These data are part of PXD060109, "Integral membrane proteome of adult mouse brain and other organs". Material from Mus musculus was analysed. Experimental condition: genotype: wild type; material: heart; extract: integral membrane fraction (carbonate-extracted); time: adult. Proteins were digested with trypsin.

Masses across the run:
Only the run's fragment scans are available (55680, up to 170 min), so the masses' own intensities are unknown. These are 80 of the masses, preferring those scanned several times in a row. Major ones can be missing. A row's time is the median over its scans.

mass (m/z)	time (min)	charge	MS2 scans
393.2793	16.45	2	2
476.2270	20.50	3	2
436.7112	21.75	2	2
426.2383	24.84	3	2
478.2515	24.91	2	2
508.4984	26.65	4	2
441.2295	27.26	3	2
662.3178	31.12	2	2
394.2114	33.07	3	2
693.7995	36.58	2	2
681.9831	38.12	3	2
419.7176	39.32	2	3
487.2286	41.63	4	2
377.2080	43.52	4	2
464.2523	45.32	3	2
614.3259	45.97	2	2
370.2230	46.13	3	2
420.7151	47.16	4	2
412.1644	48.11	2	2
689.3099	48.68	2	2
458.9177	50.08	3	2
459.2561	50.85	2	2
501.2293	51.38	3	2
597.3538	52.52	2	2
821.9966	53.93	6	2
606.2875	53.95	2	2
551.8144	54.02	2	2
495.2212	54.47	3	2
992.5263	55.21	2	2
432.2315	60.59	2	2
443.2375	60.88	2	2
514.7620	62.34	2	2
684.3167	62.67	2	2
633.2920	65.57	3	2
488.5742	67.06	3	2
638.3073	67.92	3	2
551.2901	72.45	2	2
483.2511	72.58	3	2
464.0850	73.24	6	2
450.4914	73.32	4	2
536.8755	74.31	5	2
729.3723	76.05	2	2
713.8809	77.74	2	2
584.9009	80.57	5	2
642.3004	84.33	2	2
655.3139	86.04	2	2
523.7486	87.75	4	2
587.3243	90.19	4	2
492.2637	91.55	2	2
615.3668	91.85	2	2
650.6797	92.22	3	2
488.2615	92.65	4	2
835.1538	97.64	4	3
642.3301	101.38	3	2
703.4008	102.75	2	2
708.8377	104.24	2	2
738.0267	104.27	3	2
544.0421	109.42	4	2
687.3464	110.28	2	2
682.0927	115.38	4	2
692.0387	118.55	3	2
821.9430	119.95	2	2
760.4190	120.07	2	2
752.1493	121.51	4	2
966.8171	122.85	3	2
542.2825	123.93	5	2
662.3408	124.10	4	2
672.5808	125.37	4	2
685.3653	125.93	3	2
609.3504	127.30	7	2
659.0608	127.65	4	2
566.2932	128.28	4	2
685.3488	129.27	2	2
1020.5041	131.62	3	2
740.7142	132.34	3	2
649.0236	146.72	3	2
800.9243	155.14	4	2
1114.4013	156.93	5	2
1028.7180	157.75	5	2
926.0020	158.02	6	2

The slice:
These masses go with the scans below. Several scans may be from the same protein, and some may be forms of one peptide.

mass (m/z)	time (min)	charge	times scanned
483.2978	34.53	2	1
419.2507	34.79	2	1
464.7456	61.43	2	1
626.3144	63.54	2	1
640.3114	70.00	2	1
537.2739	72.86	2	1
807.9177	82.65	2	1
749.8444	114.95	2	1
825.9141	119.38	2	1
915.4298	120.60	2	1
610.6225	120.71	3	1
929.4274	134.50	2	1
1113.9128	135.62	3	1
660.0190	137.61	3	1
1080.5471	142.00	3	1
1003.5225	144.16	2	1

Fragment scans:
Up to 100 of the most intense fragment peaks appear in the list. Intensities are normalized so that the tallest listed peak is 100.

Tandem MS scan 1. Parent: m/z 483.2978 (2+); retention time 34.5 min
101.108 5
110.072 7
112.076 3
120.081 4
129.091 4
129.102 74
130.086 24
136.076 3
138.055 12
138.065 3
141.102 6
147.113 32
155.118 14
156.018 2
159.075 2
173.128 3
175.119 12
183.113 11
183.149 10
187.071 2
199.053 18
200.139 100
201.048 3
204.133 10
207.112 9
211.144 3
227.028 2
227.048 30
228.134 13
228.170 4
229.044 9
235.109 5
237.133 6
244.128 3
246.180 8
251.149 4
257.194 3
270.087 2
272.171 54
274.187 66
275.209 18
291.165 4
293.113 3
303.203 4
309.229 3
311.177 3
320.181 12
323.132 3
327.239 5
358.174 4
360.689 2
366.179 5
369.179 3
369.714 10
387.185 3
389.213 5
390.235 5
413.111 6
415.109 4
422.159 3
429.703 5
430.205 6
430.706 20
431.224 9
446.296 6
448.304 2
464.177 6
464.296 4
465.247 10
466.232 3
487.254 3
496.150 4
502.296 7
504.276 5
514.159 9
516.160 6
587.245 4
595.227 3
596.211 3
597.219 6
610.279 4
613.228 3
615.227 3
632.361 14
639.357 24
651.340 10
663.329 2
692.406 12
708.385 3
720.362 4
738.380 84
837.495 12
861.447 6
Suggested sequence: KVVHLDVR (firm)
Source protein: Apoptosis-inducing factor 1, mitochondrial (Aifm1, Q9Z0X1)
Identified fragments: y2+ at 274.187; y5+ at 639.357; y1+ at 175.119; y7+ at 837.495; y5++ at 320.181; b6+ at 692.406; y6++ at 369.714; y4+ at 502.296; Imm-H at 110.072; a1+ at 101.108; y3+ at 389.213; b3+ at 327.239; b2+ at 228.170; b4+ at 464.296; y5-H2O++ at 311.177; b3-H2O+ at 309.229; b2-NH3+ at 211.144
Probably mixed in: KEEYIVGK [z=2] - y1+ at 147.113; y2+ at 204.133; y3+ at 303.203; b3+ at 387.185; b5+ at 663.329; y6+ at 708.385

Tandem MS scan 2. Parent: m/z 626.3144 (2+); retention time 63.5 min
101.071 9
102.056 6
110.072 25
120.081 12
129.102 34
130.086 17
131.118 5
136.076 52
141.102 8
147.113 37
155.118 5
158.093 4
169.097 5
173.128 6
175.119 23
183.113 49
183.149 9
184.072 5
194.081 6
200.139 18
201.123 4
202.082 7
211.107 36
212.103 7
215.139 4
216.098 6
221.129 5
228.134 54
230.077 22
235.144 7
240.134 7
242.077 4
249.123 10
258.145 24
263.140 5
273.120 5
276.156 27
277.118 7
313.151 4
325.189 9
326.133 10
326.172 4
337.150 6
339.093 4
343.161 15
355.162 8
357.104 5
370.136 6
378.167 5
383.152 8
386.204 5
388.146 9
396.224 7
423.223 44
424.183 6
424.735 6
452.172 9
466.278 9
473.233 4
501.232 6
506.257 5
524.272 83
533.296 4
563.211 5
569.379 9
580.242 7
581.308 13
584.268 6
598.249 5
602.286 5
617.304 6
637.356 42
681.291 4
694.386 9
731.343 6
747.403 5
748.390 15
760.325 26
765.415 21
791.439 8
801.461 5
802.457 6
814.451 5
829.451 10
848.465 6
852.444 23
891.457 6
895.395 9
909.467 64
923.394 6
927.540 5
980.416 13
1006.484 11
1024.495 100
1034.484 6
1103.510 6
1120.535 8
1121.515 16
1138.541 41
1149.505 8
Suggested sequence: LNDGSQITFEK (firm)
Source protein: Apoptosis-inducing factor 1, mitochondrial (Aifm1, Q9Z0X1)
Identified fragments: y9+ at 1024.495; y4+ at 524.272; y8+ at 909.467; b2+ at 228.134; y3+ at 423.223; y5+ at 637.356; y10+ at 1138.541; y1+ at 147.113; b2-NH3+ at 211.107; y1-H2O+ at 129.102; y2+ at 276.156; y2-H2O+ at 258.145; y7+ at 852.444; internal ND at 230.077; y6+ at 765.415; a2+ at 200.139; y1-NH3+ at 130.086; y10-NH3+ at 1121.515; b3+ at 343.161; y6-NH3+ at 748.390; Imm-F at 120.081; y9-H2O+ at 1006.484; internal TF at 249.123; b3-NH3+ at 326.133; internal DGSQ at 388.146; Imm-Q at 101.071; y10-H2O+ at 1120.535; b4-NH3+ at 383.152; internal ND-CO at 202.082; internal FE at 277.118; y8-H2O+ at 891.457; Imm-E at 102.056; precursor-H2O++ at 617.304; internal SQ at 216.098; internal TF-CO at 221.129; internal GSQ at 273.120; y6-H2O+ at 747.403; y4-H2O+ at 506.257; b6-NH3+ at 598.249; internal TFE at 378.167; internal GSQI at 386.204; internal IT at 215.139

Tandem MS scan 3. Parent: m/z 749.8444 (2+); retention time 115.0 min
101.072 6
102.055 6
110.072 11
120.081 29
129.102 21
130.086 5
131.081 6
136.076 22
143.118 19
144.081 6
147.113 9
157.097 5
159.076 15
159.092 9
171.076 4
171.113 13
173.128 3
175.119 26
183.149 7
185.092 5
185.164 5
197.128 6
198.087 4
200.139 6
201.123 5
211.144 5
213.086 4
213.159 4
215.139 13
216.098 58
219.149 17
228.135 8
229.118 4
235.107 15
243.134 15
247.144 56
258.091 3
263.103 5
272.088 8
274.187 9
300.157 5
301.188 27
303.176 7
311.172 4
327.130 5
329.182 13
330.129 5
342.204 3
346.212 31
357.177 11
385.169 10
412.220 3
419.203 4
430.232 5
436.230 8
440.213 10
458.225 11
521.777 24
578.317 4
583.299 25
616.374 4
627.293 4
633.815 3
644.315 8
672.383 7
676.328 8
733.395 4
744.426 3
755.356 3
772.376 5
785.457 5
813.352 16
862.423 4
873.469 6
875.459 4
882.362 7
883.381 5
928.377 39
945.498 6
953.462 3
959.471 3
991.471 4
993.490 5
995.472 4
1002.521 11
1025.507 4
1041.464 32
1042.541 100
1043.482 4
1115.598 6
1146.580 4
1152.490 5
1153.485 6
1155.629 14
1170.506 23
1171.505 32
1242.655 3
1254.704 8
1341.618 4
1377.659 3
Suggested sequence: TGGLEIDS[+27.9949]DFGGFR (good)
Source protein: Apoptosis-inducing factor 1, mitochondrial (Aifm1, Q9Z0X1)
Identified fragments: b3+ at 216.098; y8+ at 928.377; y10+ isotope at 1171.505; y9+ at 1041.464; Imm-F at 120.081; a4+ at 301.188; y1+ at 175.119; y5+ at 583.299; y10+ at 1170.506; y7+ at 813.352; b2+ at 159.076; b4+ at 329.182; b5+ at 458.225; internal GGLE at 357.177; b5-H2O+ at 440.213; internal GGL at 228.135; y4+ at 436.230; a2+ at 131.081; Imm-E at 102.055; y10-NH3+ at 1153.485; a5+ at 430.232; y10-H2O+ at 1152.490; internal GLE at 300.157; b3-H2O+ at 198.087; b4-H2O+ at 311.172; y4-NH3+ at 419.203

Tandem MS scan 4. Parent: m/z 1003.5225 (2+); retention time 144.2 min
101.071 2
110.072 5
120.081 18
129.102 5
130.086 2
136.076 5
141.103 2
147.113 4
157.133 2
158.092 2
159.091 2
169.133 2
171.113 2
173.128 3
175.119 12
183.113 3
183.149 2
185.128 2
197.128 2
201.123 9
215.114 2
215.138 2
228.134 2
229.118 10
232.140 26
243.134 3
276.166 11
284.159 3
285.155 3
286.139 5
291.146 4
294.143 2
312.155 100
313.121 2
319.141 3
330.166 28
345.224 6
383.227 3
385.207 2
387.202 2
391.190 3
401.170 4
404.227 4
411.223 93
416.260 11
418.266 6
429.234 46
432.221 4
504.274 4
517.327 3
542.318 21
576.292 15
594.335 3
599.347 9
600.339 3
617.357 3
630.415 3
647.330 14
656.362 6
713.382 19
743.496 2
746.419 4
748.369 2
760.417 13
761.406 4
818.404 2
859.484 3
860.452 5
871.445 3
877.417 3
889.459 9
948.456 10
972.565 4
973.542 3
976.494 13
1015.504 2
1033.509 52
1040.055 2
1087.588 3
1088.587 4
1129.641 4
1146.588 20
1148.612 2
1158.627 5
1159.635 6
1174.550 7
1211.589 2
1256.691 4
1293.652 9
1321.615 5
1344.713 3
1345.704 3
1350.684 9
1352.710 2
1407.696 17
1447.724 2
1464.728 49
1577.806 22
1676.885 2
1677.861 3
Suggested sequence: [+27.9949]-SITVIGGGFLGSELAC[+57.0215]ALGR (fair); else SIT[+27.9949]VIGGGFLGSELAC[+57.0215]ALGR (speculative)
The doubt is over which residue is modified.
Source protein: Apoptosis-inducing factor 1, mitochondrial (Aifm1, Q9Z0X1)
Identified fragments, assuming the first: b3-H2O+ at 312.155; b4-H2O+ at 411.223; y10+ at 1033.509; y15+ at 1464.728; b4+ at 429.234; b3+ at 330.166; y2+ at 232.140; y16+ at 1577.806; b5+ at 542.318; y11+ at 1146.588; b8+ at 713.382; Imm-F at 120.081; y14+ at 1407.696; y5+ at 576.292; y6+ at 647.330; y7+ at 760.417; y9+ at 976.494; y1+ at 175.119; y4+ at 416.260; b2+ at 229.118; y13+ at 1350.684; a2+ at 201.123; y12+ at 1293.652; y8+ at 889.459; b7+ at 656.362; y3+ at 345.224; b9+ at 860.452; internal GGGF at 319.141; b10+ at 973.542; y8-H2O+ at 871.445; internal IGGG at 285.155; internal EL at 243.134; internal IGG at 228.134; y17+ at 1676.885; y2-NH3+ at 215.114; y10-H2O+ at 1015.504; internal IG at 171.113; y1-NH3+ at 158.092; internal LA at 185.128; internal IT-H2O at 197.128; internal LA-CO at 157.133; internal IT at 215.138

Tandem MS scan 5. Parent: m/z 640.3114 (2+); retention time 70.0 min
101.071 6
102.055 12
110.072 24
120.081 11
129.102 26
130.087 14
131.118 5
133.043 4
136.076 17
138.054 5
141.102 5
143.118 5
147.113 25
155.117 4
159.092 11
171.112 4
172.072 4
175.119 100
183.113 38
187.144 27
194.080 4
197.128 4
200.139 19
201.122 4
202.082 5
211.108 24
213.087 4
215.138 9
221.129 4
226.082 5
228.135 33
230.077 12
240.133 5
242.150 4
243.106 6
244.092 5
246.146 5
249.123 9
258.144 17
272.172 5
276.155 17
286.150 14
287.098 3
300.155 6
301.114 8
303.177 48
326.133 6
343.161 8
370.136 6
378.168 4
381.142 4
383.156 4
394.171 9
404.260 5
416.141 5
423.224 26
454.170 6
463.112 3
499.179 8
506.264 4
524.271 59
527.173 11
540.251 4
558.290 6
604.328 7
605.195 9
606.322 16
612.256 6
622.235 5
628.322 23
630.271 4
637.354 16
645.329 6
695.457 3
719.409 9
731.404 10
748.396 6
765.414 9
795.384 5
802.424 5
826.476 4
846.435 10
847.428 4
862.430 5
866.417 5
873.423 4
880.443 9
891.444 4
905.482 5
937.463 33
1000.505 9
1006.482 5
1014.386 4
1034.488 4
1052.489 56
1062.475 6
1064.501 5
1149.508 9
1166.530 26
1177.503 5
Relative to scan 2, this peptide measures about 27.99 Da heavier. Recurring here: that scan's b2+, b3+, y1+, y2+, y3+, y4+, y5+ and y6+. Shifted by that mass: that scan's y7+ to 880.443, y8+ to 937.463, y9+ to 1052.489, y10+ to 1166.530.
Suggested sequence: LNDGS[+27.9949]QITFEK (good)
Source protein: Apoptosis-inducing factor 1, mitochondrial (Aifm1, Q9Z0X1)
Identified fragments: y4+ at 524.271; y9+ at 1052.489; b2+ at 228.135; y8+ at 937.463; y3+ at 423.224; y1-H2O+ at 129.102; y10+ at 1166.530; y1+ at 147.113; b2-NH3+ at 211.108; a2+ at 200.139; y2-H2O+ at 258.144; y2+ at 276.155; y5+ at 637.354; y1-NH3+ at 130.087; Imm-E at 102.055; Imm-F at 120.081; y6+ at 765.414; y7+ at 880.443; y10-NH3+ at 1149.508; internal GS[+27.9949]Q at 301.114; b3+ at 343.161; Imm-Q at 101.071; b3-NH3+ at 326.133; internal DGS[+27.9949]Q at 416.141; y7-H2O+ at 862.430; y9-H2O+ at 1034.488; b4-NH3+ at 383.156; y4-H2O+ at 506.264; internal TFE at 378.168; internal NDG at 287.098

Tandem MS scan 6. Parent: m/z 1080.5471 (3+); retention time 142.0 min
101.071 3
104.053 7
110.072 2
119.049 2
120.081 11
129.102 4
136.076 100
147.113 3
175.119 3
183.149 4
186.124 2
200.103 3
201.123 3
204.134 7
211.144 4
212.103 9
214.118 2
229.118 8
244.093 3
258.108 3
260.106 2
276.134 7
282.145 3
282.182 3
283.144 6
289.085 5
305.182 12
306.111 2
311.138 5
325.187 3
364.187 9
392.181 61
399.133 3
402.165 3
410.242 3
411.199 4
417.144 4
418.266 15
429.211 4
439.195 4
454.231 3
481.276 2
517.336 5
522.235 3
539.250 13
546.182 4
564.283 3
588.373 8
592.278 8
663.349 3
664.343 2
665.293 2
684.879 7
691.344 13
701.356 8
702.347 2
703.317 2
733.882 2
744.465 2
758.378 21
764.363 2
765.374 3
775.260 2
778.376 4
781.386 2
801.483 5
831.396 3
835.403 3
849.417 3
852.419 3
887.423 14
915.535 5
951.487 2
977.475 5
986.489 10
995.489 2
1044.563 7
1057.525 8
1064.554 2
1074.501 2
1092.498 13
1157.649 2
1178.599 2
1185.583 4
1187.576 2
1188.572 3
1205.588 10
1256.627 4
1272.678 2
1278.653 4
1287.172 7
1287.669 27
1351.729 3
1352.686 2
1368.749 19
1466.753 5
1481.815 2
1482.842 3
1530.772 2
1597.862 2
Suggested sequence: [+27.9949]-SIYFQPPSFYVSAQDLPNIENGGVAVLTGK (good); else S[+27.9949]IYFQPPSFYVSAQDLPNIENGGVAVLTGK (speculative)
The doubt is over which residue is modified.
Source protein: Apoptosis-inducing factor 1, mitochondrial (Aifm1, Q9Z0X1)
Identified fragments, assuming the first: Imm-Y at 136.076; b3+ at 392.181; y14+ at 1368.749; y4+ at 418.266; b4+ at 539.250; internal PPSFYV at 691.344; y3+ at 305.182; Imm-F at 120.081; a3+ at 364.187; internal PN at 212.103; y6+ at 588.373; internal PPSFY at 592.278; b2+ at 229.118; y2+ at 204.134; y11+ at 1044.563; y25++ at 1287.172; y14++ at 684.879; internal FQ at 276.134; internal YF-CO at 283.144; y10+ at 915.535; internal YF at 311.138; y5+ at 517.336; y9+ at 801.483; internal LP-CO at 183.149; internal LP at 211.144; internal PPSF at 429.211; y25-NH3++ at 1278.653; y1-H2O+ at 129.102; internal YFQ at 439.195; a2+ at 201.123; Imm-Q at 101.071; internal PPS at 282.145; internal LPN at 325.187; internal QDLP at 454.231; y1+ at 147.113; internal AQ at 200.103; internal QD at 244.093; internal SAQD at 402.165; y14-NH3+ at 1351.729; internal GGV at 214.118; y12+ at 1157.649; b6+ at 764.363; y2-H2O+ at 186.124; y8+ at 744.465; y21-NH3++ at 1064.554

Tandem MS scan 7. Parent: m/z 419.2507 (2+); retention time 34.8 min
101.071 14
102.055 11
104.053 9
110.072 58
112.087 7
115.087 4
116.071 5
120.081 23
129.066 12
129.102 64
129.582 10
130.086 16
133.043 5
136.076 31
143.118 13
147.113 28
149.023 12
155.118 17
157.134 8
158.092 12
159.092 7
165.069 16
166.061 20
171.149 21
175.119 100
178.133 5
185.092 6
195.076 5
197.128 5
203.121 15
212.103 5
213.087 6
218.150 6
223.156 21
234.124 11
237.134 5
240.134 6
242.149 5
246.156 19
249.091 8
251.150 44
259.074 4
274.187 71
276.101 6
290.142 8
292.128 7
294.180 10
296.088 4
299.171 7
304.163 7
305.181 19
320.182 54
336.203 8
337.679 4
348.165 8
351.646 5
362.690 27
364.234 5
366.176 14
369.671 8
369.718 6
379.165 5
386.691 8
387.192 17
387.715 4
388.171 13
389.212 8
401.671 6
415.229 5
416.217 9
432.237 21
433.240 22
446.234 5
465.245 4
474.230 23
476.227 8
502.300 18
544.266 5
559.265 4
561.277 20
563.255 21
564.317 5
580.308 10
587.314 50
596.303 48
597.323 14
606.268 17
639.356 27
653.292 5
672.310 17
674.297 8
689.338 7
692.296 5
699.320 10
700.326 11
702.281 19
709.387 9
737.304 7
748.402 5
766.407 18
Relative to scan 1, this peptide measures about 128.09 Da lighter. The peaks in common include scan 1's y1+, y2+, y3+, y4+, y5+, y5++ and y6++. Shifted by that mass: that scan's b4+ to 336.203 (b3+ here), b6+ to 564.317 (b5+ here).
Suggested sequence: VVHLDVR (firm)
Source protein: Apoptosis-inducing factor 1, mitochondrial (Aifm1, Q9Z0X1)
Identified fragments: y1+ at 175.119; y2+ at 274.187; Imm-H at 110.072; y5++ at 320.182; y5+ at 639.356; a2+ at 171.149; y4+ at 502.300; internal HLD at 366.176; y1-NH3+ at 158.092; b3+ at 336.203; y3+ at 389.212; Imm-R-NH3 at 112.087; y6++ at 369.718; b5+ at 564.317; internal VHLD at 465.245

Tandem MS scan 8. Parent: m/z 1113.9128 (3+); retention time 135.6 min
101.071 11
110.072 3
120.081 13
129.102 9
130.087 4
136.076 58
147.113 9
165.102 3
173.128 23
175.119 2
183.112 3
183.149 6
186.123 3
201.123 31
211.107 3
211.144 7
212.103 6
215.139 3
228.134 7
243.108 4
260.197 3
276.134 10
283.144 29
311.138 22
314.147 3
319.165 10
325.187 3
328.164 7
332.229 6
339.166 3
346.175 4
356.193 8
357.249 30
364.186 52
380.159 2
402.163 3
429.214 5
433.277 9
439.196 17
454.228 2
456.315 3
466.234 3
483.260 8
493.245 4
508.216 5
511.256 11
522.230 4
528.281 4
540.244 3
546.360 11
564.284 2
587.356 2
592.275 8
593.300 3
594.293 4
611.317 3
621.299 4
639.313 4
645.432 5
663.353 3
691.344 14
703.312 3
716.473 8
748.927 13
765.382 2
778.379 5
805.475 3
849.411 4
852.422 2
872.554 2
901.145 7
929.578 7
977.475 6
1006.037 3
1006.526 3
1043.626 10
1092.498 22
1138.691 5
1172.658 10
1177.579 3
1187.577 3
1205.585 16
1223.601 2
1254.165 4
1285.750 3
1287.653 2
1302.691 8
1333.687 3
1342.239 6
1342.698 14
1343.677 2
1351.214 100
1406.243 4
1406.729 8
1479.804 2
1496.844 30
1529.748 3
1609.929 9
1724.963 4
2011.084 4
Suggested sequence: SIYFQPPSFYVSAQDLPNIENGGVAVLTGKK (firm)
Source protein: Apoptosis-inducing factor 1, mitochondrial (Aifm1, Q9Z0X1)
Identified fragments: y26++ at 1351.214; Imm-Y at 136.076; b3+ at 364.186; b2+ at 201.123; y15+ at 1496.844; internal YF-CO at 283.144; a2+ at 173.128; internal YF at 311.138; internal YFQ at 439.196; internal PPSFYV at 691.344; y26-NH3++ at 1342.698; y15++ at 748.927; Imm-F at 120.081; b4+ at 511.256; Imm-Q at 101.071; y5+ at 546.360; y12+ at 1172.658; internal FQ at 276.134; y11+ at 1043.626; y1+ at 147.113; y16+ at 1609.929; y1-H2O+ at 129.102; y4+ at 433.277; y27-NH3++ at 1406.729; y7+ at 716.473; y25++ at 1302.691; internal PPSFY at 592.275; a4+ at 483.260; internal LP at 211.144; internal NI at 228.134; y10+ at 929.578; internal NGGV at 328.164; internal LP-CO at 183.149; internal PN at 212.103; y3+ at 332.229; y6+ at 645.432; internal PPSF at 429.214; b5+ at 639.313; b4-H2O+ at 493.245; b5-H2O+ at 621.299; y20+ at 2011.084; y24++ at 1254.165; b3-H2O+ at 346.175; y27-H2O++ at 1406.243; y17+ at 1724.963; internal PSFYV at 594.293; y1-NH3+ at 130.087; internal GK at 186.123; b2-H2O+ at 183.112; y20++ at 1006.037; a5+ at 611.317; y16++ at 805.475; internal SAQD at 402.163; internal LT at 215.139; y13+ at 1285.750; internal LPN at 325.187; internal QDLP at 454.228; y9+ at 872.554; y15-NH3+ at 1479.804

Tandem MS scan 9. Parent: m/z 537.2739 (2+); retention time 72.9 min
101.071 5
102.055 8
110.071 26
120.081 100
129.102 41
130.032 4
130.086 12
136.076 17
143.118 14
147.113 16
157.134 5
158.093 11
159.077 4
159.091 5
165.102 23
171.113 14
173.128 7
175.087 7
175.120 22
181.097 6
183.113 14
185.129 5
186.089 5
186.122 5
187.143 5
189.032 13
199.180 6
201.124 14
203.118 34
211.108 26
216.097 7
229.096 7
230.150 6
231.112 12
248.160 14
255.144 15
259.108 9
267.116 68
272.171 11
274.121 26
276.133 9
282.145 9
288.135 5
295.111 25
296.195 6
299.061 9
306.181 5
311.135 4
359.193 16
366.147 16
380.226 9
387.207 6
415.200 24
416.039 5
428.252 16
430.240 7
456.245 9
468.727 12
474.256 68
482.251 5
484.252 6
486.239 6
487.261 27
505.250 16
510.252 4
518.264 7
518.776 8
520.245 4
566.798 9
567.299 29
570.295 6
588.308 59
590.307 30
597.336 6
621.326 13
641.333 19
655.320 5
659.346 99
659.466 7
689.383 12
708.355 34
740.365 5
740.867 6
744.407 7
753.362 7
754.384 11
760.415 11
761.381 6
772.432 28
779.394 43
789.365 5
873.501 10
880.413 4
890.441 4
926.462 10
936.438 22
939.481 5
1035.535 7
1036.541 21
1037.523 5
Suggested sequence: [+27.9949]-C[+57.0215]LIATGGTPR (good)
Source protein: Apoptosis-inducing factor 1, mitochondrial (Aifm1, Q9Z0X1)
Identified fragments: y7+ at 659.346; y6+ at 588.308; y8+ at 772.432; y5+ at 487.261; a2+ at 274.121; b3+ at 415.200; y1+ at 175.120; y7-H2O+ at 641.333; y2-NH3+ at 255.144; b1+ at 189.032; y2+ at 272.171; y1-NH3+ at 158.093; internal TGG at 216.097; y4+ at 430.240; y6-H2O+ at 570.295; b4+ at 486.239; a3+ at 387.207

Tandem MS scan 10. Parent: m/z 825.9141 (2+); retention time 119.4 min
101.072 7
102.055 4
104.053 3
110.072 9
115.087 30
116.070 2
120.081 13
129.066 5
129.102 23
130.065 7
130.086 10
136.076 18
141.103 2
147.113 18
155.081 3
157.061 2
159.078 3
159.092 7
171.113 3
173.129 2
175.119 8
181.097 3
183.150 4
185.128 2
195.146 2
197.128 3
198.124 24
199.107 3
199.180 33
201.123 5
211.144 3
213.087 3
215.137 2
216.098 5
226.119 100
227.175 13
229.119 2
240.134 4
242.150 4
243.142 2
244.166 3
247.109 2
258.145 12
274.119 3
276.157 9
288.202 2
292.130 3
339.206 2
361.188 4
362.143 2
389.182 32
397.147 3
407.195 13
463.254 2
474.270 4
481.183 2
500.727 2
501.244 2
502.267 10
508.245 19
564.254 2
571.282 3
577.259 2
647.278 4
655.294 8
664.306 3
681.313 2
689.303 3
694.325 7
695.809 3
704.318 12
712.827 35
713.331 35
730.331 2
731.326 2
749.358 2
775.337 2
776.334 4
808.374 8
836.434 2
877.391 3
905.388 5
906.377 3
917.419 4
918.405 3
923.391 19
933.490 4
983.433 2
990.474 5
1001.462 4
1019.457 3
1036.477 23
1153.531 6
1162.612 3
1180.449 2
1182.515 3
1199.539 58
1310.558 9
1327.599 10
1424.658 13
Suggested sequence: ILPQYLS[+27.9949]NWTMEK (good)
Source protein: Apoptosis-inducing factor 1, mitochondrial (Aifm1, Q9Z0X1)
Identified fragments: internal PQ at 226.119; y9+ at 1199.539; y11++ isotope at 713.331; y11++ at 712.827; a2+ at 199.180; y3-H2O+ at 389.182; internal PQ-CO at 198.124; y1-H2O+ at 129.102; y8+ at 1036.477; y7+ at 923.391; y4+ at 508.245; y1+ at 147.113; Imm-Y at 136.076; y11+ at 1424.658; y3+ at 407.195; b2+ at 227.175; y2-H2O+ at 258.145; y11-NH3++ at 704.318; y1-NH3+ at 130.086; y10+ at 1327.599; internal LPQY at 502.267; y2+ at 276.157; y10-NH3+ at 1310.558; y10-H2O++ at 655.294; y6+ at 808.374; Imm-W at 159.092; Imm-Q at 101.072; y5+ at 694.325; internal LS[+27.9949]-CO at 201.123; y7-H2O+ at 905.388; internal LP-CO at 183.150; Imm-E at 102.055; internal LP at 211.144; y7-NH3+ at 906.377; Imm-M at 104.053; y10++ at 664.306; internal QY at 292.130; y9-NH3+ at 1182.515; y8-NH3+ at 1019.457; internal LS[+27.9949] at 229.119

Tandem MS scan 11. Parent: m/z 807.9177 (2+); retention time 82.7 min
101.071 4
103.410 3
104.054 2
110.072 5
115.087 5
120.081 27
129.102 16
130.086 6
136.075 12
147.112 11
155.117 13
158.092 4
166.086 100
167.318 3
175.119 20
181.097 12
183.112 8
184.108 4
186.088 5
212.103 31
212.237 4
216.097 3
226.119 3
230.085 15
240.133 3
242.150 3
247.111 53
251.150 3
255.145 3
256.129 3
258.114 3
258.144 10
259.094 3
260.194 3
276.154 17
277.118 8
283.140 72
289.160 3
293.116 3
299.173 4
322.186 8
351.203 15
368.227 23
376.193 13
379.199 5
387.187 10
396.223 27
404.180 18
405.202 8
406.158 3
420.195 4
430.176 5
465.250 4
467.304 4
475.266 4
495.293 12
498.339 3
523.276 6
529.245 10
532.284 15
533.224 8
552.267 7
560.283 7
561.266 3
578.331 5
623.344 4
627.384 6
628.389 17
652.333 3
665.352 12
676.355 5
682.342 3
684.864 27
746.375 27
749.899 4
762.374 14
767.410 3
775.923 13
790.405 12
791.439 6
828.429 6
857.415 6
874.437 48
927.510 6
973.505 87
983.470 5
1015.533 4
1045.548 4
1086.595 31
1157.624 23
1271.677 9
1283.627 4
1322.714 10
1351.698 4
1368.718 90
Suggested sequence: VM[+15.9949]PNAIVQS[+27.9949]VGVSGGR (good)
Source protein: Apoptosis-inducing factor 1, mitochondrial (Aifm1, Q9Z0X1)
Identified fragments: y14+ at 1368.718; y10+ at 973.505; internal PNA at 283.140; b2+ at 247.111; y9+ at 874.437; y11+ at 1086.595; internal PNAI at 396.223; y8+ at 746.375; y14++ at 684.864; y12+ at 1157.624; y1+ at 175.119; y6+ at 532.284; y4+ at 376.193; internal PNAIV at 495.293; b5+ at 529.245; y13+ at 1271.677; b2-CH4SO+ at 183.112; y9-NH3+ at 857.415; internal M[+15.9949]PNA at 430.176; b6-CH4SO+ at 578.331; y14-NH3++ at 676.355; internal NAI at 299.173; Imm-Q at 101.071; y1-NH3+ at 158.092; y14-NH3+ at 1351.698; y5+ at 475.266; y3+ at 289.160; Imm-M at 104.054

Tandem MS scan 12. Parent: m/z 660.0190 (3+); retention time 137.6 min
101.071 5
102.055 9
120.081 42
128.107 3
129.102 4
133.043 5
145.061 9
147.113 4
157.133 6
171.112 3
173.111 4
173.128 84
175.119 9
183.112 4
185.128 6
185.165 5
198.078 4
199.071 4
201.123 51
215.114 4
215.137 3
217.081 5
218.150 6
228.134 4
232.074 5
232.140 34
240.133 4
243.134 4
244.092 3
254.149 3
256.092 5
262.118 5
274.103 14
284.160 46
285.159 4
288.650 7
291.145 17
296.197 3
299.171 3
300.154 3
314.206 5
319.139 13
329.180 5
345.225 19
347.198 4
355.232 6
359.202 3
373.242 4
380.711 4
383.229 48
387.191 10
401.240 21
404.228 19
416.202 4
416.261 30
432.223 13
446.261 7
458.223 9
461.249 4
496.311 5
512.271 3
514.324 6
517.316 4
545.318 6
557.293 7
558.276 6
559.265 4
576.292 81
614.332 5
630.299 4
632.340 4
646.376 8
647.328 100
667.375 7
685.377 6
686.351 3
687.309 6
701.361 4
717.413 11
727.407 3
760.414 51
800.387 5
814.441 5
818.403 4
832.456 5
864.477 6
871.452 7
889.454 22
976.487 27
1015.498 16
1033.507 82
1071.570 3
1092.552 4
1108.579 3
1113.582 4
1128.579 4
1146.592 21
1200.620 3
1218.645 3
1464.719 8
Suggested sequence: SITVIGGGFLGSELAC[+57.0215]ALGR (firm)
Source protein: Apoptosis-inducing factor 1, mitochondrial (Aifm1, Q9Z0X1)
Identified fragments: y6+ at 647.328; a2+ at 173.128; y10+ at 1033.507; y5+ at 576.292; b2+ at 201.123; y7+ at 760.414; b4-H2O+ at 383.229; b3-H2O+ at 284.160; Imm-F at 120.081; y2+ at 232.140; y4+ at 416.261; y9+ at 976.487; y8+ at 889.454; b4+ at 401.240; y11+ at 1146.592; y3+ at 345.225; y10-H2O+ at 1015.498; internal GGGF at 319.139; y1+ at 175.119; Imm-E at 102.055; y15+ at 1464.719; b8-H2O+ at 667.375; y8-H2O+ at 871.452; y5++ at 288.650; internal LA at 185.128; b5+ at 514.324; internal LA-CO at 157.133; internal SE at 217.081; b9-H2O+ at 814.441; Imm-C(cam) at 133.043; internal AC[+57.0215] at 232.074; internal ITV at 314.206; b5-H2O+ at 496.311; b9+ at 832.456; internal GGF at 262.118; a4+ at 373.242; y11-H2O+ at 1128.579; b2-H2O+ at 183.112; internal EL at 243.134; y2-NH3+ at 215.114; y7++ at 380.711; y5-NH3+ at 559.265; internal SE-H2O at 199.071; y6-NH3+ at 630.299; internal IGG at 228.134; internal ITV-H2O at 296.197; internal IG at 171.112; b13+ at 1218.645; b13-H2O+ at 1200.620; internal IT at 215.137
Probably mixed in: SGELAVQALDQFATVVEAK [z=3] - b2+ at 145.061; y1+ at 147.113; y2+ at 218.150; b3+ at 274.103; y4+ at 446.261; b5+ at 458.223; b6+ at 557.293; y6+ at 646.376; y7+ at 717.413; y8+ at 864.477

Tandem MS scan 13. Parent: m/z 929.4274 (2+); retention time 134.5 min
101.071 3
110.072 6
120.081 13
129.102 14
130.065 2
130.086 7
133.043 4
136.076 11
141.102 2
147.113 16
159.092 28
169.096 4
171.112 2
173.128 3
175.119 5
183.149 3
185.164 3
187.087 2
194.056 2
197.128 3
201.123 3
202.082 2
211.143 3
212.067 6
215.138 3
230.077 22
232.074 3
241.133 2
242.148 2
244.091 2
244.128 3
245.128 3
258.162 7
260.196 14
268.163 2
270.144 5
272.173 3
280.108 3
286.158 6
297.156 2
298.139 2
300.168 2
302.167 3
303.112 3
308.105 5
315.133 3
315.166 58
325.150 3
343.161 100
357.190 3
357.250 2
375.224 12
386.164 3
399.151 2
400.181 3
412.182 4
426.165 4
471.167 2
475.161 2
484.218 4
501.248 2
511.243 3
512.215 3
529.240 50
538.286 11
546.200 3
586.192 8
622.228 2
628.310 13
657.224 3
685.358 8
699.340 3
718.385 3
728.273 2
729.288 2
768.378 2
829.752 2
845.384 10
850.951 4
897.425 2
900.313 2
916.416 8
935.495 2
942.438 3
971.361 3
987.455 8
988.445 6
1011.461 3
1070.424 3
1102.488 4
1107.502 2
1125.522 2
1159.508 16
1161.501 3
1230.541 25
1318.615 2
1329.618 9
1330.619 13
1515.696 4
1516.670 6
Suggested sequence: [+27.9949]-SNIWVAGDAAC[+57.0215]FYDIK (good); else S[+27.9949]NIWVAGDAAC[+57.0215]FYDIK (speculative)
The doubt is over which residue is modified.
Source protein: Apoptosis-inducing factor 1, mitochondrial (Aifm1, Q9Z0X1)
Identified fragments, assuming the first: b3+ at 343.161; a3+ at 315.166; b4+ at 529.240; Imm-W at 159.092; y11+ at 1230.541; b2+ at 230.077; y10+ at 1159.508; y1+ at 147.113; y1-H2O+ at 129.102; y2+ at 260.196; b5+ at 628.310; y12+ isotope at 1330.619; Imm-F at 120.081; y3+ at 375.224; Imm-Y at 136.076; y4+ at 538.286; y6+ at 845.384; y12+ at 1329.618; y5+ at 685.358; y8+ at 987.455; internal C[+57.0215]FYD at 586.192; y7+ at 916.416; y1-NH3+ at 130.086; b2-H2O+ at 212.067; internal C[+57.0215]F at 308.105; Imm-C(cam) at 133.043; internal FYD at 426.165; y9+ at 1102.488; y13+ at 1515.696; internal WVA at 357.190; b4-NH3+ at 512.215; internal AGDA at 315.133; b6+ at 699.340; internal AC[+57.0215] at 232.074; b9+ at 942.438; internal AAC[+57.0215] at 303.112; b3-H2O+ at 325.150; a4+ at 501.248; internal IW at 300.168; internal AGD at 244.091; internal C[+57.0215]FY at 471.167; a2+ at 202.082; internal VA at 171.112

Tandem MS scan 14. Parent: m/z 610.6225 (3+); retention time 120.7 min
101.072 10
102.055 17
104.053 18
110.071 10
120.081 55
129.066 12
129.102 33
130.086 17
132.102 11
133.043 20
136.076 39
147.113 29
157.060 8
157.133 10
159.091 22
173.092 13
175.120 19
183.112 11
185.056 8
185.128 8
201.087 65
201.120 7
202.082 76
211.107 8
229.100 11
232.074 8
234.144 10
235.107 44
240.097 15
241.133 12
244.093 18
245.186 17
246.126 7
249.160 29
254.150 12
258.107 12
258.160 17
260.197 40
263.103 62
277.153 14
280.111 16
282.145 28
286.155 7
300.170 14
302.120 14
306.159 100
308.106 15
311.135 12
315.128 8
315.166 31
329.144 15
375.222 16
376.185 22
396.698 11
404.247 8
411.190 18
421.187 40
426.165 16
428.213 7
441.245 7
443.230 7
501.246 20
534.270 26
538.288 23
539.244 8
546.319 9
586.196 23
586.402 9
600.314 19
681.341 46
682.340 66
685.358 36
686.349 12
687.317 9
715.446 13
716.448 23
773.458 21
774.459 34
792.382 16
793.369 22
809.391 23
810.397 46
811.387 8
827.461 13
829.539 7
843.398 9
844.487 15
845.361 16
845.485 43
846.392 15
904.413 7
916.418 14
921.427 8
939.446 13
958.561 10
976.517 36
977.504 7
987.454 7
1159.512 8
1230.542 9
Relative to scan 13, this peptide measures about 27.99 Da lighter. Shared peaks include that scan's y2+, y3+, y4+, y5+, y7+, y8+, y10+ and y11+. Moved by the same mass: that scan's b2+ to 202.082, b3+ to 315.166, b4+ to 501.246, b5+ to 600.314.
Suggested sequence: SNIWVAGDAAC[+57.0215]FYDIK (firm)
Source protein: Apoptosis-inducing factor 1, mitochondrial (Aifm1, Q9Z0X1)
Identified fragments: b2+ at 202.082; Imm-F at 120.081; y2+ at 260.197; Imm-Y at 136.076; y5+ at 685.358; y1-H2O+ at 129.102; b3+ at 315.166; y1+ at 147.113; internal C[+57.0215]FYD at 586.196; y4+ at 538.288; Imm-W at 159.091; b4+ at 501.246; Imm-C(cam) at 133.043; b5+ at 600.314; internal AGD at 244.093; y1-NH3+ at 130.086; internal FYD at 426.165; y3+ at 375.222; y7+ at 916.418; internal DAA at 258.107; y11+ at 1230.542; b8+ at 843.398; internal AGDA at 315.128; y10+ at 1159.512; b2-NH3+ at 185.056; y8+ at 987.454

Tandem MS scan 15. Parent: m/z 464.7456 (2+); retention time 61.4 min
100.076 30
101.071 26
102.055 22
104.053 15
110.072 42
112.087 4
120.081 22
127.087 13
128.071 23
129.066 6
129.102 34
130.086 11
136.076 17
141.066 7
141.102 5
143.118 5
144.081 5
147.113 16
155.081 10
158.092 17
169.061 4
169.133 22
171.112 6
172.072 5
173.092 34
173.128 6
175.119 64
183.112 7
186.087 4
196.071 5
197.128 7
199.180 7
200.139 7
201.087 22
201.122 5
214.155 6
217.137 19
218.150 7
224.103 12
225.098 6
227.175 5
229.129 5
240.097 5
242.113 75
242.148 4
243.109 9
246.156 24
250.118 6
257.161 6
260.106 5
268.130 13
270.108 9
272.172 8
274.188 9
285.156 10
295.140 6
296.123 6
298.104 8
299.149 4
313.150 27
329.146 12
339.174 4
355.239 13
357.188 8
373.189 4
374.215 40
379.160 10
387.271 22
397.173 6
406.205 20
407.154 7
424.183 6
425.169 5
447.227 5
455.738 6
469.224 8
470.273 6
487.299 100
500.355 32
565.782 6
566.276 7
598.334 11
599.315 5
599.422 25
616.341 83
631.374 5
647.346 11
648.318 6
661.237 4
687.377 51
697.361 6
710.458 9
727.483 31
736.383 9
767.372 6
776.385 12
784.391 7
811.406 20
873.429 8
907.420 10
Suggested sequence: [+27.9949]-VNAELQAR (good)
Source protein: Apoptosis-inducing factor 1, mitochondrial (Aifm1, Q9Z0X1)
Identified fragments: y4+ at 487.299; y5+ at 616.341; b2+ at 242.113; y1+ at 175.119; y6+ at 687.377; y3+ at 374.215; internal AE-CO at 173.092; a1+ at 100.076; b3+ at 313.150; Imm-Q at 101.071; y2+ at 246.156; b1+ at 128.071; internal AE at 201.087; Imm-E at 102.055; y1-NH3+ at 158.092; b2-H2O+ at 224.103; y5-H2O+ at 598.334; a3+ at 285.156; y3-NH3+ at 357.188; y7-NH3+ at 784.391; precursor-H2O++ at 455.738; b4-H2O+ at 424.183; b3-H2O+ at 295.140; y4-NH3+ at 470.273; b3-NH3+ at 296.123; internal LQ-CO at 214.155; b4-NH3+ at 425.169; y5-NH3+ at 599.315; y2-NH3+ at 229.129; Imm-R-NH3 at 112.087; internal NA at 186.087; internal LQ at 242.148

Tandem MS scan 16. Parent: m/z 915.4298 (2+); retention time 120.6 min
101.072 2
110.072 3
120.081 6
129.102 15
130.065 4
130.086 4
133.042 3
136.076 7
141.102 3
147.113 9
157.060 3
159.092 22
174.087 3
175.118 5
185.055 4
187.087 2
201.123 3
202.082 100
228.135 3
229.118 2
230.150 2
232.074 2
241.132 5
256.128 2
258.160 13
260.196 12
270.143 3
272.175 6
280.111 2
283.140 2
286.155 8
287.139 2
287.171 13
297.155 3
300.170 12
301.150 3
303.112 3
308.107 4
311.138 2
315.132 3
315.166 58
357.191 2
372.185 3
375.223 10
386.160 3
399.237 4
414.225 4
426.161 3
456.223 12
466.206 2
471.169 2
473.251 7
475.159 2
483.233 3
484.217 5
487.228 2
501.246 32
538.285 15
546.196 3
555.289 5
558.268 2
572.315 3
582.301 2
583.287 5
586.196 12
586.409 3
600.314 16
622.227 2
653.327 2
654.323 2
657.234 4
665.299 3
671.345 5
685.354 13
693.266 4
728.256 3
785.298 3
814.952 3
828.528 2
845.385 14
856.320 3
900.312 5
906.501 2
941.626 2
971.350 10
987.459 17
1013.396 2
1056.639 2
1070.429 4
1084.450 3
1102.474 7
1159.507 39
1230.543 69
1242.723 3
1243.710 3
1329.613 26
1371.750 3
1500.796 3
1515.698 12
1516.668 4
The same neutral mass as scan 14, in a different charge state and at about the same time. Recurring here: scan 14's y1+, y2+, y3+, y4+, y5+, y8+, y10+ and y11+.
Suggested sequence: SNIWVAGDAAC[+57.0215]FYDIK (firm)
Source protein: Apoptosis-inducing factor 1, mitochondrial (Aifm1, Q9Z0X1)
Identified fragments: b2+ at 202.082; y11+ at 1230.543; b3+ at 315.166; y10+ at 1159.507; b4+ at 501.246; y12+ at 1329.613; Imm-W at 159.092; y8+ at 987.459; b5+ at 600.314; y1-H2O+ at 129.102; y4+ at 538.285; y6+ at 845.385; internal WV-CO at 258.160; y5+ at 685.354; a3+ at 287.171; y13+ at 1515.698; internal C[+57.0215]FYD at 586.196; y2+ at 260.196; internal IW at 300.170; y3+ at 375.223; y1+ at 147.113; internal WV at 286.155; a4+ at 473.251; Imm-Y at 136.076; Imm-F at 120.081; internal IW-CO at 272.175; b5-NH3+ at 583.287; b6+ at 671.345; b4-NH3+ at 484.217; b2-NH3+ at 185.055; internal C[+57.0215]F at 308.107; internal IWV at 399.237; y1-NH3+ at 130.086; a2+ at 174.087; internal NI at 228.135; internal AGDA at 315.132; a5+ at 572.315; Imm-C(cam) at 133.042; b4-H2O+ at 483.233; internal DI-CO at 201.123; b3-H2O+ at 297.155; internal AAC[+57.0215] at 303.112; b5-H2O+ at 582.301; b6-NH3+ at 654.323; internal DI at 229.118; internal WVA at 357.191; internal AC[+57.0215] at 232.074; internal C[+57.0215]F-CO at 280.111; internal C[+57.0215]FY at 471.169; internal FY at 311.138

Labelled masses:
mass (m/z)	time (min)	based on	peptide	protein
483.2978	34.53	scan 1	KVVHLDVR	Aifm1
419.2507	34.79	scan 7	VVHLDVR	Aifm1
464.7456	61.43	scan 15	[+27.9949]-VNAELQAR	Aifm1
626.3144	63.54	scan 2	LNDGSQITFEK	Aifm1
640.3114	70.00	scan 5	LNDGS[+27.9949]QITFEK	Aifm1
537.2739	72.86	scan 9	[+27.9949]-C[+57.0215]LIATGGTPR	Aifm1
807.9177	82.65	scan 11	VM[+15.9949]PNAIVQS[+27.9949]VGVSGGR	Aifm1
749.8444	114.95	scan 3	TGGLEIDS[+27.9949]DFGGFR	Aifm1
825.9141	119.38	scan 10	ILPQYLS[+27.9949]NWTMEK	Aifm1
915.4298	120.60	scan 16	SNIWVAGDAAC[+57.0215]FYDIK	Aifm1
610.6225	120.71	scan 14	SNIWVAGDAAC[+57.0215]FYDIK	Aifm1
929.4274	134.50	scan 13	[+27.9949]-SNIWVAGDAAC[+57.0215]FYDIK (site uncertain)	Aifm1
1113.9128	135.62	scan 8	SIYFQPPSFYVSAQDLPNIENGGVAVLTGKK	Aifm1
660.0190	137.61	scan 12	SITVIGGGFLGSELAC[+57.0215]ALGR	Aifm1
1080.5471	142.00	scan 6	[+27.9949]-SIYFQPPSFYVSAQDLPNIENGGVAVLTGK (site uncertain)	Aifm1
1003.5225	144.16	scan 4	[+27.9949]-SITVIGGGFLGSELAC[+57.0215]ALGR (site uncertain)	Aifm1

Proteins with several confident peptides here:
- Scans 1, 2, 3, 4, 5, 6, 7, 8, 9, 10, 11, 12, 13, 14, 15 and 16: 12 peptides of Apoptosis-inducing factor 1, mitochondrial (Aifm1, Q9Z0X1). These scans cover residues 201-238, 244-264, 301-320, 342-354, 362-377 and 408-445 of its 612 residues.